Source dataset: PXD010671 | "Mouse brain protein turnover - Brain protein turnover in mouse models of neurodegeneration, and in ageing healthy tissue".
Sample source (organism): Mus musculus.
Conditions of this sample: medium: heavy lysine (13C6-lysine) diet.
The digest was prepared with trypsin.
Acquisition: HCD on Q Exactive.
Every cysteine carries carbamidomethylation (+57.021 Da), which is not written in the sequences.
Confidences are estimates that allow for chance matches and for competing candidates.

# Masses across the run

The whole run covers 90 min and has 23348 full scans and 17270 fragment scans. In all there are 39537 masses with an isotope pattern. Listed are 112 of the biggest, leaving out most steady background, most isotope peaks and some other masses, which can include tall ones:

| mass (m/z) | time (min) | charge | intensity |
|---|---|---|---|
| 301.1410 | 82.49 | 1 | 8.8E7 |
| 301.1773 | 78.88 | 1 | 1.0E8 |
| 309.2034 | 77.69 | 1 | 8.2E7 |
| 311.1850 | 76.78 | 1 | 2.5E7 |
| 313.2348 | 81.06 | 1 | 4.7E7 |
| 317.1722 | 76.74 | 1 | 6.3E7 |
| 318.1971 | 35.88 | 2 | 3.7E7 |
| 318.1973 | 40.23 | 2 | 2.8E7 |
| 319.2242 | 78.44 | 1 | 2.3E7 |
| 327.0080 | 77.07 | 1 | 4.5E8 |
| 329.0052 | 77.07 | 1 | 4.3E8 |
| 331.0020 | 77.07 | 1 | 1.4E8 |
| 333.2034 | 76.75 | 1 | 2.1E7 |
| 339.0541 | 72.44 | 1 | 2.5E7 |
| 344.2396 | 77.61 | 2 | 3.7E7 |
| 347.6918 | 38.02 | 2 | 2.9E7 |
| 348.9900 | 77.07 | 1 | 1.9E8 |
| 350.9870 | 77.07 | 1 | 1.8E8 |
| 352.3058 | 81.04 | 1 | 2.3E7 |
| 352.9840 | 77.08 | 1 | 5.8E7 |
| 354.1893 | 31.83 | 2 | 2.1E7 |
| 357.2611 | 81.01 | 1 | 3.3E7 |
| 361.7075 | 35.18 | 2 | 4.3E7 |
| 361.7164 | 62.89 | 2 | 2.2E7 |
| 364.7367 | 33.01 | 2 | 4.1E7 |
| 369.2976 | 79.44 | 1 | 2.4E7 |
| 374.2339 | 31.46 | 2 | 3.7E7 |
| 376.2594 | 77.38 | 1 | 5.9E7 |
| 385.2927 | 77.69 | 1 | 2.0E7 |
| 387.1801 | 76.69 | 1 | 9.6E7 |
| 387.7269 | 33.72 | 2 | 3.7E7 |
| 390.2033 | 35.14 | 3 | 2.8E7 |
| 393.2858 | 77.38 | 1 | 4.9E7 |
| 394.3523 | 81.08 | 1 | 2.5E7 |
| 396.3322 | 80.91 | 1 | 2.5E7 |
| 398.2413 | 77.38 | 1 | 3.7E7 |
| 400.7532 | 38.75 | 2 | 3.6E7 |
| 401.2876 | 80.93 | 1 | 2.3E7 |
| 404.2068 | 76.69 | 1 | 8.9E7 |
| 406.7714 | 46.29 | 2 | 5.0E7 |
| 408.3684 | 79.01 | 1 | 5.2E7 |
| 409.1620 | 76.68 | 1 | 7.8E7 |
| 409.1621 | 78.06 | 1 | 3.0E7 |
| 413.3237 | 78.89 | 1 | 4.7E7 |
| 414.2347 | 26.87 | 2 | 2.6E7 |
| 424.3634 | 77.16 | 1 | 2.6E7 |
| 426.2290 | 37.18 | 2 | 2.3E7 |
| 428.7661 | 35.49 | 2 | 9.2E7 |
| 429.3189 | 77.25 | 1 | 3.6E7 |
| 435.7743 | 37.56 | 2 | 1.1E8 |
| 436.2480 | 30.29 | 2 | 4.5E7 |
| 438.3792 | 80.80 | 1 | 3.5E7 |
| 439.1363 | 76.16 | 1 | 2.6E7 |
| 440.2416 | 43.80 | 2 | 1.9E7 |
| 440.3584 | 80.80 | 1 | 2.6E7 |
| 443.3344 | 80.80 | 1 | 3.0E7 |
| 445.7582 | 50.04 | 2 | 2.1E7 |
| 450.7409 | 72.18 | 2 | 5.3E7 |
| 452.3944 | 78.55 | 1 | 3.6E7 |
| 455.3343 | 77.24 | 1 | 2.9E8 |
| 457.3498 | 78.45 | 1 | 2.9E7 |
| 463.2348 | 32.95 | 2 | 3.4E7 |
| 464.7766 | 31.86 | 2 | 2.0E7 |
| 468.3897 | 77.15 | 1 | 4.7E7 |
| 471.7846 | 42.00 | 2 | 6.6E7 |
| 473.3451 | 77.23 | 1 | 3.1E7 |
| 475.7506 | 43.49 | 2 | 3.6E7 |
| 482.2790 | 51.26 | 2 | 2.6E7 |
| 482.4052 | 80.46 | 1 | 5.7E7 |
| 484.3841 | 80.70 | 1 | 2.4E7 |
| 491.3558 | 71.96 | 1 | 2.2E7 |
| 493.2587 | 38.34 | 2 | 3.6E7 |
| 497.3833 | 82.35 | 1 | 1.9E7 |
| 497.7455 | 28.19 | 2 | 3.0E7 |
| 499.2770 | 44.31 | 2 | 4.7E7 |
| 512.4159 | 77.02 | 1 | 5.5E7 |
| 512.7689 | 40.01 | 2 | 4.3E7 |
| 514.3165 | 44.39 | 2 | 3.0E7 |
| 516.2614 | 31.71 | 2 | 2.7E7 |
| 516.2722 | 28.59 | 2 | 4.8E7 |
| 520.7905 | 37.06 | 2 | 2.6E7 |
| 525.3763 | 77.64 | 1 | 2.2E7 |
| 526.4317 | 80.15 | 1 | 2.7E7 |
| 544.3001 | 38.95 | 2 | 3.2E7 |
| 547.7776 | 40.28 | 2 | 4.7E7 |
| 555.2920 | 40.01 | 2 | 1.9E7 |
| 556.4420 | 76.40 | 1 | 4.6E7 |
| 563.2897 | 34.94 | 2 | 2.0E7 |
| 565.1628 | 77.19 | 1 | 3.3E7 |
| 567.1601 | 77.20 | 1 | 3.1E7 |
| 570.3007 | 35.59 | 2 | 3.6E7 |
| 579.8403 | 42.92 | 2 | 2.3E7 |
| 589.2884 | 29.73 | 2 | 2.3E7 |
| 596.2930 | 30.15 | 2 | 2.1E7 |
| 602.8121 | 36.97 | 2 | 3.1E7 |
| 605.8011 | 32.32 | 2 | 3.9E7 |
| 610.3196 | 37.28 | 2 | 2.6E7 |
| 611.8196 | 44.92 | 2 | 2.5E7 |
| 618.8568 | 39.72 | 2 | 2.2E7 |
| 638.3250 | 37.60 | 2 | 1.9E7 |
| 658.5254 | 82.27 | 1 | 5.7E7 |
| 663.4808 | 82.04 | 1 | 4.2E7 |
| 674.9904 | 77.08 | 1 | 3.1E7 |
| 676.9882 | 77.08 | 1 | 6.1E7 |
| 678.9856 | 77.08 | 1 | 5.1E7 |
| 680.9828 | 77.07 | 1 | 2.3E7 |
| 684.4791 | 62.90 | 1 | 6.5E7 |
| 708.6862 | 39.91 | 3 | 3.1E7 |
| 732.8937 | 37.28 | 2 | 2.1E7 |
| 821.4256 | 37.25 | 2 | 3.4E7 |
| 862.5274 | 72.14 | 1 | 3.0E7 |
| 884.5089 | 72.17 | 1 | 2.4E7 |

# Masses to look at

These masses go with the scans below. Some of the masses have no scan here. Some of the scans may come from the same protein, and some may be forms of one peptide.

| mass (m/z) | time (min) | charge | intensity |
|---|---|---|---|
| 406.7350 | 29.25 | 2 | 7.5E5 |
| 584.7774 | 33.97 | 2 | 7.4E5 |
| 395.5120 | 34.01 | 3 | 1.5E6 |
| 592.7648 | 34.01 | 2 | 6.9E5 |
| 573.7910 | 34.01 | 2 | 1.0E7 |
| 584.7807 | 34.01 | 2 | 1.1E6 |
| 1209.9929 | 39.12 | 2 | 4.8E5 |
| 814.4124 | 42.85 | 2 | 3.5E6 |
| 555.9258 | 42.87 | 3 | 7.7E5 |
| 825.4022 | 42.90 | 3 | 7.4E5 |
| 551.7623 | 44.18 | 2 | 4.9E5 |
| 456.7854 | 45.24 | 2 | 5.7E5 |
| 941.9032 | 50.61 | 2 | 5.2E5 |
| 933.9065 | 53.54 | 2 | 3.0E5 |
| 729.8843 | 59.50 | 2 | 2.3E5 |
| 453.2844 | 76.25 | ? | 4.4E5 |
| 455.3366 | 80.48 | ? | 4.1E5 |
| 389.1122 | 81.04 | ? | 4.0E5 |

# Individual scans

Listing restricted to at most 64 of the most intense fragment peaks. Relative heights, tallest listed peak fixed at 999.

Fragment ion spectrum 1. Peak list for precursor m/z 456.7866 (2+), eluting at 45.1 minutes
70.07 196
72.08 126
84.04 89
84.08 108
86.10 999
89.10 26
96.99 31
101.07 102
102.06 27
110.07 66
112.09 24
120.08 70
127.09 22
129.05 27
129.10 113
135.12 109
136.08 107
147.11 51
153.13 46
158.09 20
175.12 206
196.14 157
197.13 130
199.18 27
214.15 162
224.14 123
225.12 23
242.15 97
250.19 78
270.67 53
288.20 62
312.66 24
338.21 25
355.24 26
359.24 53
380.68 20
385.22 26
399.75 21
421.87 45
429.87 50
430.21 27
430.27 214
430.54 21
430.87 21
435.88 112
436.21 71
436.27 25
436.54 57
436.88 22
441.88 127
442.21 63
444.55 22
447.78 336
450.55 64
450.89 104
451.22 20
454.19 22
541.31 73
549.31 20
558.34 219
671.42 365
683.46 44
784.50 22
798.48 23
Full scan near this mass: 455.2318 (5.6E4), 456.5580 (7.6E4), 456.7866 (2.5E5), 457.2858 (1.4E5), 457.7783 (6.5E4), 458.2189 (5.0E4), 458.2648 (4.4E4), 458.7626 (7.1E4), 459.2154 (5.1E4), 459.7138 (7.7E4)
Top hit: QLLQAALR (confidence 99%)
Source protein: Coiled-coil and C2 domain-containing protein 1A (Cc2d1a, Q8K1A6)
Fragment ions: y(1) (175.12), y(2) (288.20), y(3) (359.24), y(4) (430.27), y(5) (558.34), y(6) (671.42), y(7) (784.50), b(2) (242.15), b(3) (355.24), y(1)-NH3 (158.09), y(5)-NH3 (541.31), b(2)-H2O (224.14), b(2)-NH3 (225.12), b(3)-NH3 (338.21), a(1) (101.07), a(2) (214.15), precursor-H2O^2 (447.78), imm(Q-NH3) (84.04), imm(L/I) (86.10), imm(R-NH3) (112.09)

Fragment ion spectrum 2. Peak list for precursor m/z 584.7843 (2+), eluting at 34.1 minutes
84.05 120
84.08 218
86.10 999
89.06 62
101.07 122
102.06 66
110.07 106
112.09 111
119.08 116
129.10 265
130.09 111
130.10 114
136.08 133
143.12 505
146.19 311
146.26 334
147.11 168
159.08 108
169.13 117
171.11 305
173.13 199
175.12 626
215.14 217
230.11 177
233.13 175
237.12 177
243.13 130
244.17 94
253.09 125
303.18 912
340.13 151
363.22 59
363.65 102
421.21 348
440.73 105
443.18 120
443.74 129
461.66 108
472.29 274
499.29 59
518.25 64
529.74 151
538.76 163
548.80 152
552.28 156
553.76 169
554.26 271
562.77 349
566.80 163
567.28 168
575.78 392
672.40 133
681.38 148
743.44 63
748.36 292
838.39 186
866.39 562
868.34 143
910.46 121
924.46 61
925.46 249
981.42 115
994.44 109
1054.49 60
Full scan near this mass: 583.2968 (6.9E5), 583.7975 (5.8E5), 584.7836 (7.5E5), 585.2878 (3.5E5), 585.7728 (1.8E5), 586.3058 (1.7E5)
Top hit: GIIDSTAGEQR, carrying a sodium ion in place of a proton (+21.982 Da) at an undetermined site (confidence 90%)
Source protein: Plasma membrane calcium-transporting ATPase 4 (Atp2b4, Q6Q477)
Fragment ions: y(1) (175.12), y(2) (303.18), y(7) (748.36), y(8)^2 (443.18), b(2) (171.11), b(4) (421.21), b(9) (866.39), b(10) (994.44), y(8)-NH3 (868.34), y(9)-NH3 (981.42), a(2) (143.12), a(9) (838.39), precursor-H2O^2 (575.78), internal TAG (230.11), imm(E-H2O) (84.05), imm(L/I) (86.10), imm(Q) (101.07), imm(E) (102.06), imm(R-NH3) (112.09)

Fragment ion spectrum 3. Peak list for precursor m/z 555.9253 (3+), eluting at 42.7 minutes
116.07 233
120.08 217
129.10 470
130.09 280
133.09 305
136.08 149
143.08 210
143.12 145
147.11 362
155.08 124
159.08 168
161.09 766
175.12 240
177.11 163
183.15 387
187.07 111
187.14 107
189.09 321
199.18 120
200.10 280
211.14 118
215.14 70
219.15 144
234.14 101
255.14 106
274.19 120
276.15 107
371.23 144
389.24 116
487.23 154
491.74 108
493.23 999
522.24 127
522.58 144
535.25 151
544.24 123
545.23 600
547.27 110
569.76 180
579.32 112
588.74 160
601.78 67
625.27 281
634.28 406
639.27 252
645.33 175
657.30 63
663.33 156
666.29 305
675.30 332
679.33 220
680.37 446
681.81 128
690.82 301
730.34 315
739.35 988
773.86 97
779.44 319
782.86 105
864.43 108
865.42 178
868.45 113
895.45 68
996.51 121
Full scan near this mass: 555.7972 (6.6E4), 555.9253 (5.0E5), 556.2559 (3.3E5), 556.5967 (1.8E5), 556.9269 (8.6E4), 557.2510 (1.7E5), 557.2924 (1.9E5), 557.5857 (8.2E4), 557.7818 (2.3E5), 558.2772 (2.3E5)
Top hit: TSPIEGLSGNPADLEK with a calcium ion in place of two protons (+37.947 Da); the site is not settled (confidence 90%)
Source protein: Plasma membrane calcium-transporting ATPase 4 (Atp2b4, Q6Q477)
Fragment ions: y(1) (147.11), y(2) (276.15), y(3) (389.24), y(11)^2 (569.76), y(12)^2 (634.28), y(13)^2 (690.82), y(14)^2 (739.35), y(14)^3 (493.23), y(15)^2 (782.86), y(15)^3 (522.24), b(2) (189.09), y(1)-H2O (129.10), y(1)-NH3 (130.09), y(3)-H2O (371.23), y(12)-H2O^2 (625.27), y(13)-H2O^2 (681.81), y(14)-H2O^2 (730.34), y(15)-H2O^2 (773.86), a(2) (161.09), y(15)^3 M+1 (522.58)

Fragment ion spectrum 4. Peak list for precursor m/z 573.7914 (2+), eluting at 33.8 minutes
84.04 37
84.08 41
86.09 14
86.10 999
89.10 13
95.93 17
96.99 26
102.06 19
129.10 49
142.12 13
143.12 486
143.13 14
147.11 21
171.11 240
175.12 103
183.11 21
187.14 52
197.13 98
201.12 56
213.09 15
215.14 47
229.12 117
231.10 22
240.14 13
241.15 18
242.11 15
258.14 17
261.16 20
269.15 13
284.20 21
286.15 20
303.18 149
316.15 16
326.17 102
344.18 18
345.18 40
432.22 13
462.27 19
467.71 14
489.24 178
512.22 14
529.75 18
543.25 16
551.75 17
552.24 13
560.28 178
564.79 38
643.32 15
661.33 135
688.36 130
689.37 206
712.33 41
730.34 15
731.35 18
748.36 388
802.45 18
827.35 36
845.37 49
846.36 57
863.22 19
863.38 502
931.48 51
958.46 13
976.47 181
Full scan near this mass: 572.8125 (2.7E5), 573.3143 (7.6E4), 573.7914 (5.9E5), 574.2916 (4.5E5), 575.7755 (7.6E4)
Relative to scan 2, this peptide measures about 21.99 Da lighter. Recurring here: that scan's b(2), y(1), y(2) and y(7).
Top hit: GIIDSTAGEQR (confidence 99%)
Source protein: Plasma membrane calcium-transporting ATPase 4 (Atp2b4, Q6Q477)
Fragment ions: y(1) (175.12), y(2) (303.18), y(3) (432.22), y(4) (489.24), y(5) (560.28), y(6) (661.33), y(7) (748.36), y(8) (863.38), y(9) (976.47), b(2) (171.11), b(3) (284.20), y(2)-NH3 (286.15), y(5)-NH3 (543.25), y(7)-H2O (730.34), y(8)-H2O (845.37), y(8)-NH3 (846.36), y(9)-H2O (958.46), a(2) (143.12), internal ID-CO (201.12), internal ID (229.12), internal IDS (316.15), imm(E-H2O) (84.04), imm(L/I) (86.10), imm(E) (102.06)

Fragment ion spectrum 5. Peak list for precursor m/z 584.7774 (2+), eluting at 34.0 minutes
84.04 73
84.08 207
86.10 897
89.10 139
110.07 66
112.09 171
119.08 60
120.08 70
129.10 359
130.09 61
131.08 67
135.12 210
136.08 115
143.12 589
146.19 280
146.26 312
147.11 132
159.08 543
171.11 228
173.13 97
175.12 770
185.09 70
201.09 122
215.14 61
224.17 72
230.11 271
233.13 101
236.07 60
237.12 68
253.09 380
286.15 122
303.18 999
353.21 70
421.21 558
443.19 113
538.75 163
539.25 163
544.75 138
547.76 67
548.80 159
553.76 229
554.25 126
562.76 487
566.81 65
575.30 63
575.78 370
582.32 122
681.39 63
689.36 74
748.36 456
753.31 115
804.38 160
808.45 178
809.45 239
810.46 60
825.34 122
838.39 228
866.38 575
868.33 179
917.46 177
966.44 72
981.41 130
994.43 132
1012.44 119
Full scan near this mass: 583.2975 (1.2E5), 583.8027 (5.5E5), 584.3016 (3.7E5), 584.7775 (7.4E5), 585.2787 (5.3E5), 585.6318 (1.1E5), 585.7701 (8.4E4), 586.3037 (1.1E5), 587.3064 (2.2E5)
Same precursor as scan 2 and at about the same time. The peaks in common include that scan's b(2), b(4), b(9), b(10), y(1), y(2), y(7) and y(8)^2.
Top hit: GIIDSTAGEQR plus a sodium ion in place of a proton (+21.982 Da), site not determined (confidence 90%)
Source protein: Plasma membrane calcium-transporting ATPase 4 (Atp2b4, Q6Q477)
Fragment ions: y(1) (175.12), y(2) (303.18), y(7) (748.36), y(8)^2 (443.19), b(2) (171.11), b(4) (421.21), b(9) (866.38), b(10) (994.43), y(2)-NH3 (286.15), y(8)-NH3 (868.33), y(10)-NH3^2 (547.76), a(2) (143.12), a(9) (838.39), a(10) (966.44), precursor-H2O^2 (575.78), internal TAG (230.11), imm(E-H2O) (84.04), imm(L/I) (86.10), imm(R-NH3) (112.09)

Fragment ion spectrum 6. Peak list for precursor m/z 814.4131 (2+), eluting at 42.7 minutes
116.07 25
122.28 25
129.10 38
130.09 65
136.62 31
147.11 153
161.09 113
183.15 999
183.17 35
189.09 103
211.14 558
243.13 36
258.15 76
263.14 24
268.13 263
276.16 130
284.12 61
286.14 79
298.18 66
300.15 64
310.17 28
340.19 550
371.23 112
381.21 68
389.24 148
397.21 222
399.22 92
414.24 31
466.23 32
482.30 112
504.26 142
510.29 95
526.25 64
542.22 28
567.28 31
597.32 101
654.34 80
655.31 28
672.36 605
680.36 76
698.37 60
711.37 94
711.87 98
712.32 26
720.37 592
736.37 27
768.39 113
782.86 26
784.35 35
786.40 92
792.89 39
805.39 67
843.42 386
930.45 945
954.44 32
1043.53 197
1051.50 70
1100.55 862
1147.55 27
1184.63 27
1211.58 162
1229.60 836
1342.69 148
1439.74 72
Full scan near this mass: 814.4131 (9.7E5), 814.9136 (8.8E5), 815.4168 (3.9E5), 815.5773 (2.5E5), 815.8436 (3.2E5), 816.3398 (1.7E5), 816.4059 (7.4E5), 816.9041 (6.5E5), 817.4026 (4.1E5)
Relative to scan 3, the neutral mass is about 37.94 Da lighter. Shared peaks include scan 3's b(2), y(1), y(2) and y(3). Moved by the same mass, divided by the ion's charge: scan 3's y(14)^2 to 720.37.
Top hit: TSPIEGLSGNPADLEK (confidence 99%)
Source protein: Plasma membrane calcium-transporting ATPase 4 (Atp2b4, Q6Q477)
Fragment ions: y(1) (147.11), y(2) (276.16), y(3) (389.24), y(4) (504.26), y(6) (672.36), y(7) (786.40), y(8) (843.42), y(9) (930.45), y(10) (1043.53), y(11) (1100.55), y(12) (1229.60), y(13) (1342.69), y(14) (1439.74), y(14)^2 (720.37), b(2) (189.09), b(3) (286.14), b(4) (399.22), b(7) (698.37), y(1)-H2O (129.10), y(1)-NH3 (130.09), y(3)-H2O (371.23), y(6)-H2O (654.34), y(7)-H2O (768.39), y(12)-H2O (1211.58), y(14)-H2O^2 (711.37), b(3)-H2O (268.13), b(4)-H2O (381.21), b(6)-H2O (567.28), b(7)-H2O (680.36), a(2) (161.09), a(3) (258.15), internal PI-CO (183.15), internal PI (211.14), internal IE (243.13), internal PAD (284.12), internal SPI (298.18), internal IEG (300.15), internal PIE (340.19), internal PIEG (397.21), internal PIEGL (510.29), internal PADLE (526.25), internal PIEGLS (597.32), y(14)-H2O^2 M+1 (711.87)

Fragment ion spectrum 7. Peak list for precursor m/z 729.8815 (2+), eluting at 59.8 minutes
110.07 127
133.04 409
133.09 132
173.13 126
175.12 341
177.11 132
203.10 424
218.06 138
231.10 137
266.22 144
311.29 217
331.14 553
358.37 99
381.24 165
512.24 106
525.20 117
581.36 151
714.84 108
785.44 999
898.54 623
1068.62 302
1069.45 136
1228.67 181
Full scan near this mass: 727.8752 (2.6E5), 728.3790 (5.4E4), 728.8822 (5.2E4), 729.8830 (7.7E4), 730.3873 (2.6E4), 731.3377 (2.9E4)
Top hit: TECGLLGFVTDLK[+6.0201] (confidence 99%)
Source protein: Plasma membrane calcium-transporting ATPase 4 (Atp2b4, Q6Q477)
Fragment ions: y(2) (266.22), y(3) (381.24), y(5) (581.36), y(7) (785.44), y(8) (898.54), y(10) (1068.62), y(11) (1228.67), b(2) (231.10), a(2) (203.10), internal CG (218.06), internal CGL (331.14), imm(C(cam)) (133.04)

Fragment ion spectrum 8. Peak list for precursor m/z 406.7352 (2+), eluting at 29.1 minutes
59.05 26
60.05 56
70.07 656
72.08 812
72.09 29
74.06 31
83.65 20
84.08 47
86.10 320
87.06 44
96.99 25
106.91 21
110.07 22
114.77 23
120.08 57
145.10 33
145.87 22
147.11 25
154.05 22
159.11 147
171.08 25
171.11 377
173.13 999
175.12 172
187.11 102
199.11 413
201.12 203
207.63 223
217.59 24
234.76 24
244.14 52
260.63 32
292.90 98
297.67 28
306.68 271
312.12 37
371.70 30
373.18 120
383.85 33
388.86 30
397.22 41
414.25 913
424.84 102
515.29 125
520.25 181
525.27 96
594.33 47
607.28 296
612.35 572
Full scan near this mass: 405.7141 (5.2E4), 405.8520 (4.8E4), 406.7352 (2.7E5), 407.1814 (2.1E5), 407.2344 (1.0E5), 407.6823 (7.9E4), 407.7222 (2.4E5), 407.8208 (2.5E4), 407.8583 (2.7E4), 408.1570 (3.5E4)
Top hit: SLPTPAAR (confidence 60%)
Source protein: Coiled-coil and C2 domain-containing protein 1A (Cc2d1a, Q8K1A6), if the peptide is right
Fragment ions: y(1) (175.12), y(4) (414.25), y(4)^2 (207.63), y(5) (515.29), y(6) (612.35), y(6)^2 (306.68), b(2) (201.12), y(4)-NH3 (397.22), y(6)-H2O (594.33), y(6)-H2O^2 (297.67), a(1) (60.05), a(2) (173.13), internal PT-CO (171.11), internal PT (199.11), imm(P) (70.07), imm(T) (74.06), imm(L/I) (86.10)

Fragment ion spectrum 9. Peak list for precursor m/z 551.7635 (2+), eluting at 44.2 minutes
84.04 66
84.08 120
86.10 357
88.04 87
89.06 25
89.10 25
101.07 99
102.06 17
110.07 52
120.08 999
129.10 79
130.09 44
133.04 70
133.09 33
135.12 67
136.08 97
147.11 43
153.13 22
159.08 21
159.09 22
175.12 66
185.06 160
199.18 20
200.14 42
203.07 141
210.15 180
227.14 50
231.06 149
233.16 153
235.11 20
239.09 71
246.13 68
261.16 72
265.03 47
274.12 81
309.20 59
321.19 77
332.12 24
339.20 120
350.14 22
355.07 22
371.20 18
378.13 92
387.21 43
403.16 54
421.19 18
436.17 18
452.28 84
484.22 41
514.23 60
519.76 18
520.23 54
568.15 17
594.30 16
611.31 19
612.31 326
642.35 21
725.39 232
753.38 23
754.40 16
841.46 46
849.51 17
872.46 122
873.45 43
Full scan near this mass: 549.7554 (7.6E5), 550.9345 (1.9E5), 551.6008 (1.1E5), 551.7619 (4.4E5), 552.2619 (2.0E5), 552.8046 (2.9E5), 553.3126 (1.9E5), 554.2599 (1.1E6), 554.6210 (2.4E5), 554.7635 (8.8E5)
Top hit: DDFLCLEGK[+6.0201] (confidence 99%)
Source protein: Plasma membrane calcium-transporting ATPase 4 (Atp2b4, Q6Q477)
Fragment ions: y(1) (153.13), y(2) (210.15), y(3) (339.20), y(4) (452.28), y(5) (612.31), y(6) (725.39), y(7) (872.46), b(2) (231.06), b(3) (378.13), y(1)-H2O (135.12), y(3)-H2O (321.19), y(5)-H2O (594.30), a(1) (88.04), a(2) (203.07), a(3) (350.14), internal FL-CO (233.16), internal LC-CO (246.13), internal FL (261.16), internal LC (274.12), internal LCL (387.21), internal CLE (403.16), internal FLC (421.19), imm(E-H2O) (84.04), imm(L/I) (86.10), imm(E) (102.06), imm(F) (120.08), imm(C(cam)) (133.04)

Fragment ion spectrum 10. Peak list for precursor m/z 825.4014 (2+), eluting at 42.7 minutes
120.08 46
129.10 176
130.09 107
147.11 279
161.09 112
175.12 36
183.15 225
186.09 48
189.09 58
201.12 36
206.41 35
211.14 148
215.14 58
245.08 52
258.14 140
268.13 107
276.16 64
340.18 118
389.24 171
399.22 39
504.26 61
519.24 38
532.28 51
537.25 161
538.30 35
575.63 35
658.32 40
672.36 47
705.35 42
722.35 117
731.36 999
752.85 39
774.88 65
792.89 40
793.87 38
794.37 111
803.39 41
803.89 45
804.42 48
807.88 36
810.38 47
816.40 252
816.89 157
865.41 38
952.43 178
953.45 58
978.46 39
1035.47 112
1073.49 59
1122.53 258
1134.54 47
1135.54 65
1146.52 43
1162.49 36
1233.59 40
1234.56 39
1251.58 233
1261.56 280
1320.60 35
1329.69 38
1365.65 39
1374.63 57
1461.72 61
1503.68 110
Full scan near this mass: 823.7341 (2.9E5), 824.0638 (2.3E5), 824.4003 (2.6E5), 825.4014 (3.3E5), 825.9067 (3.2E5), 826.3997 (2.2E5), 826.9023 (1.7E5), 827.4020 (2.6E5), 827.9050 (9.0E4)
Top hit: unassigned

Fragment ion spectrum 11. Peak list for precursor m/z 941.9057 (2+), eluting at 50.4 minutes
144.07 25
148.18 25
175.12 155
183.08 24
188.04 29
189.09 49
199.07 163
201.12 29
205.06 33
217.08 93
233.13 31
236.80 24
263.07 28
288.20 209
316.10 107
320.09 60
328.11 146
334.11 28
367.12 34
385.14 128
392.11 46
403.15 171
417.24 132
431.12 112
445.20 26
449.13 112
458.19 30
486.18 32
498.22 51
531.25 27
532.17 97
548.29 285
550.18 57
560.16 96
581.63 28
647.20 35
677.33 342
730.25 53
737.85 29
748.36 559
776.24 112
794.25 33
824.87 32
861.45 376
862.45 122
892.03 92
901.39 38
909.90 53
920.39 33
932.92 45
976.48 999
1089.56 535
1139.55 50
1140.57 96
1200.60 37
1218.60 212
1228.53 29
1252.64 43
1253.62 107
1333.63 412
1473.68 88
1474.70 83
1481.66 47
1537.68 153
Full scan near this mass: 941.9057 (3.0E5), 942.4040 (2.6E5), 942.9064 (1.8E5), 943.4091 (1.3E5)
Top hit: DTEGM[+15.9949]DEIDLAEMELR (confidence 99%)
Source protein: Plasma membrane calcium-transporting ATPase 4 (Atp2b4, Q6Q477)
Fragment ions: y(1) (175.12), y(2) (288.20), y(3) (417.24), y(4) (548.29), y(5) (677.33), y(6) (748.36), y(7) (861.45), y(8) (976.48), y(9) (1089.56), y(10) (1218.60), y(11) (1333.63), y(13) (1537.68), b(2) (217.08), b(4) (403.15), b(5) (550.18), b(7) (794.25), y(4)-NH3 (531.25), y(10)-H2O (1200.60), y(13)-CH4SO (1473.68), y(14)-H2O^2 (824.87), b(2)-H2O (199.07), b(3)-H2O (328.11), b(4)-H2O (385.14), b(5)-H2O (532.17), b(6)-H2O (647.20), b(7)-CH4SO (730.25), b(7)-H2O (776.24), a(2) (189.09), precursor-CH4SO^2 (909.90), internal GM[+15.9949] (205.06), internal M[+15.9949]D (263.07), internal EGM[+15.9949]-H2O (316.10), internal GM[+15.9949]D (320.09), internal EGM[+15.9949] (334.11), internal M[+15.9949]DE (392.11), internal EGM[+15.9949]D (449.13)

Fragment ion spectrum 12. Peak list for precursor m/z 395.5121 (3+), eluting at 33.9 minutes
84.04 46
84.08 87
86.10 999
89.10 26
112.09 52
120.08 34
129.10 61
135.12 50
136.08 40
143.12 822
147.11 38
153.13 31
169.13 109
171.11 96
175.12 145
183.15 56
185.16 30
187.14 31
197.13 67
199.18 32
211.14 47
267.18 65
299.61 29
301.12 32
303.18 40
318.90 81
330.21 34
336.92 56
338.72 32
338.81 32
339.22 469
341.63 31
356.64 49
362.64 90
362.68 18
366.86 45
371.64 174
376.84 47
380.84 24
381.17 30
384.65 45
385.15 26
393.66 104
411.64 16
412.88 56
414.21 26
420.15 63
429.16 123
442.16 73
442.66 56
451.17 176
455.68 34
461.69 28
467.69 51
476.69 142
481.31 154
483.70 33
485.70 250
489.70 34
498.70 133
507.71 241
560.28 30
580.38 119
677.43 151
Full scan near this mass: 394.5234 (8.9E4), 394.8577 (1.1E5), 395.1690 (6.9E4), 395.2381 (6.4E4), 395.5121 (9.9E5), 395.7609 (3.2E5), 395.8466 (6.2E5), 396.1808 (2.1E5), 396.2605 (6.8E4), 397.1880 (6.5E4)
Compared with scan 4, this peptide measures about 37.95 Da heavier. Shared peaks include that scan's b(2), y(1) and y(2).
Top hit: GIIDSTAGEQR + a calcium ion in place of two protons (+37.947 Da) (site open) (confidence 90%)
Source protein: Plasma membrane calcium-transporting ATPase 4 (Atp2b4, Q6Q477)
Fragment ions: y(1) (175.12), y(2) (303.18), y(5)^2 (299.61), y(7)^2 (393.66), y(8)^2 (451.17), y(8)^3 (301.12), y(9)^2 (507.71), y(9)^3 (338.81), b(2) (171.11), y(6)-NH3^2 (341.63), y(7)-H2O^2 (384.65), y(8)-H2O^2 (442.16), y(9)-H2O^2 (498.70), a(2) (143.12), imm(Q-NH3) (84.04), imm(L/I) (86.10), imm(R-NH3) (112.09)

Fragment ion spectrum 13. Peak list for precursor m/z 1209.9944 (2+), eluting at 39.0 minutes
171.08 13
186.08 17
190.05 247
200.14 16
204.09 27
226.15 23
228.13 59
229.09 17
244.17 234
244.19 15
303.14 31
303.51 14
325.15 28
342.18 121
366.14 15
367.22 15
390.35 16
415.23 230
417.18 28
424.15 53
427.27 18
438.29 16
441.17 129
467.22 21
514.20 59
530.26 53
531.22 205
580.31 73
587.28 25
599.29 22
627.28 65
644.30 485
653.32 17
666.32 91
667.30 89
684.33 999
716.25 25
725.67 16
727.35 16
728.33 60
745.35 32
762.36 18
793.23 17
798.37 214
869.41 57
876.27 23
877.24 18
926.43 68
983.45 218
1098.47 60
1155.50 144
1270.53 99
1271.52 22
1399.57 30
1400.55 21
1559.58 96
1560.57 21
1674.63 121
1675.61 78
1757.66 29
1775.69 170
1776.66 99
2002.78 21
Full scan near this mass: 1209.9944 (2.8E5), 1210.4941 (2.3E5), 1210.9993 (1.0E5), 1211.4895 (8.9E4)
Top hit: [+42.0106]-M[+15.9949]LNNLTDCEDGDGGANPGDGNPK (confidence 99%)
Source protein: Isoform 2 of Solute carrier family 12 member 5 (Slc12a5, Q91V14-2) (or a close relative)
Fragment ions: y(2) (244.17), y(4) (415.23), y(5) (530.26), y(6) (587.28), y(7) (684.33), y(8) (798.37), y(9) (869.41), y(10) (926.43), y(11) (983.45), y(12) (1098.47), y(13) (1155.50), y(14) (1270.53), y(15) (1399.57), y(16) (1559.58), y(17) (1674.63), y(18) (1775.69), y(20) (2002.78), b(1) (190.05), b(2) (303.14), b(3) (417.18), b(4) (531.22), b(5) (644.30), b(6) (745.35), y(2)-H2O (226.15), y(7)-H2O (666.32), y(7)-NH3 (667.30), y(18)-H2O (1757.66), b(4)-CH4SO (467.22), b(4)-NH3 (514.20), b(5)-CH4SO (580.31), b(5)-NH3 (627.28), b(6)-H2O (727.35), b(6)-NH3 (728.33), internal LN-CO (200.14), internal LN (228.13), internal NN (229.09), internal LNN (342.18), internal PGDGN (441.17)

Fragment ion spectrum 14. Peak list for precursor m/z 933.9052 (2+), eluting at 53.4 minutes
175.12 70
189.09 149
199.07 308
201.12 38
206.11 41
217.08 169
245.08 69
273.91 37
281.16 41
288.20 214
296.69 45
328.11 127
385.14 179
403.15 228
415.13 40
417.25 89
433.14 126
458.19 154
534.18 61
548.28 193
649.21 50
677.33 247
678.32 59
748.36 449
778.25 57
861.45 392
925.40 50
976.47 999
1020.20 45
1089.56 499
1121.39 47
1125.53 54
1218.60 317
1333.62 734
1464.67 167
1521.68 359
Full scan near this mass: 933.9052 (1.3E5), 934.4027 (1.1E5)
Compared with scan 11, the neutral mass is about 16.00 Da lighter. The peaks in common include that scan's y(4), y(5), y(6), y(7), y(8), y(9), y(10) and y(11). Moved by the same mass: scan 11's b(5) to 534.18, b(7) to 778.25, y(13) to 1521.68.
Top hit: DTEGMDEIDLAEMELR (confidence 99%)
Source protein: Plasma membrane calcium-transporting ATPase 4 (Atp2b4, Q6Q477)
Fragment ions: y(1) (175.12), y(2) (288.20), y(3) (417.25), y(4) (548.28), y(5) (677.33), y(6) (748.36), y(7) (861.45), y(8) (976.47), y(9) (1089.56), y(10) (1218.60), y(11) (1333.62), y(12) (1464.67), y(13) (1521.68), b(2) (217.08), b(4) (403.15), b(5) (534.18), b(6) (649.21), b(7) (778.25), b(2)-H2O (199.07), b(3)-H2O (328.11), b(4)-H2O (385.14), a(2) (189.09), precursor-NH3^2 (925.40), internal DE (245.08), internal EGMD (433.14)

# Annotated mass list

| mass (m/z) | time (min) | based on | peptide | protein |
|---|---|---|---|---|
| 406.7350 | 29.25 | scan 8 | SLPTPAAR (uncertain) | Cc2d1a, if the peptide is right |
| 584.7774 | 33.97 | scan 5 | GIIDSTAGEQR, carrying a sodium ion in place of a proton (+21.982 Da) at an undetermined site | Atp2b4 |
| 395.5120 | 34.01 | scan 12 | GIIDSTAGEQR plus a calcium ion in place of two protons (+37.947 Da), site not determined | Atp2b4 |
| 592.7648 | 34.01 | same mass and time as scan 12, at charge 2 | GIIDSTAGEQR + a calcium ion in place of two protons (+37.947 Da) (site open) | Atp2b4 |
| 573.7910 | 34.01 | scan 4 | GIIDSTAGEQR | Atp2b4 |
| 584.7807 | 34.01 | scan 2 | GIIDSTAGEQR with a sodium ion in place of a proton (+21.982 Da); the site is not settled | Atp2b4 |
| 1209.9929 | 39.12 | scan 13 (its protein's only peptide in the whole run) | [+42.0106]-M[+15.9949]LNNLTDCEDGDGGANPGDGNPK | Slc12a5 (or a close relative) (rests on one peptide) |
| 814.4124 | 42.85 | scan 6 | TSPIEGLSGNPADLEK | Atp2b4 |
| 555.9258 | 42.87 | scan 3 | TSPIEGLSGNPADLEK, carrying a calcium ion in place of two protons (+37.947 Da) at an undetermined site | Atp2b4 |
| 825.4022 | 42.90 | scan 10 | unassigned | - |
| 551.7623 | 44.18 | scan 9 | DDFLCLEGK[+6.0201] | Atp2b4 |
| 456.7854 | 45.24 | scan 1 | QLLQAALR | Cc2d1a |
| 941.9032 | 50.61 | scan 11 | DTEGM[+15.9949]DEIDLAEMELR | Atp2b4 |
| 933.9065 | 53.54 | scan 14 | DTEGMDEIDLAEMELR | Atp2b4 |
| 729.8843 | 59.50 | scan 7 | TECGLLGFVTDLK[+6.0201] | Atp2b4 |
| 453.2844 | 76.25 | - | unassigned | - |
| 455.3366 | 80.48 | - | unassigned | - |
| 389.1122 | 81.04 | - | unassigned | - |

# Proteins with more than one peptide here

- Scans 2, 3, 4, 5, 6, 7, 9, 11, 12 and 14: 5 peptides of Plasma membrane calcium-transporting ATPase 4 (Atp2b4, Q6Q477). These scans cover residues 60-75, 536-548, 718-726, 768-778 and 1073-1088 of its 1205 residues.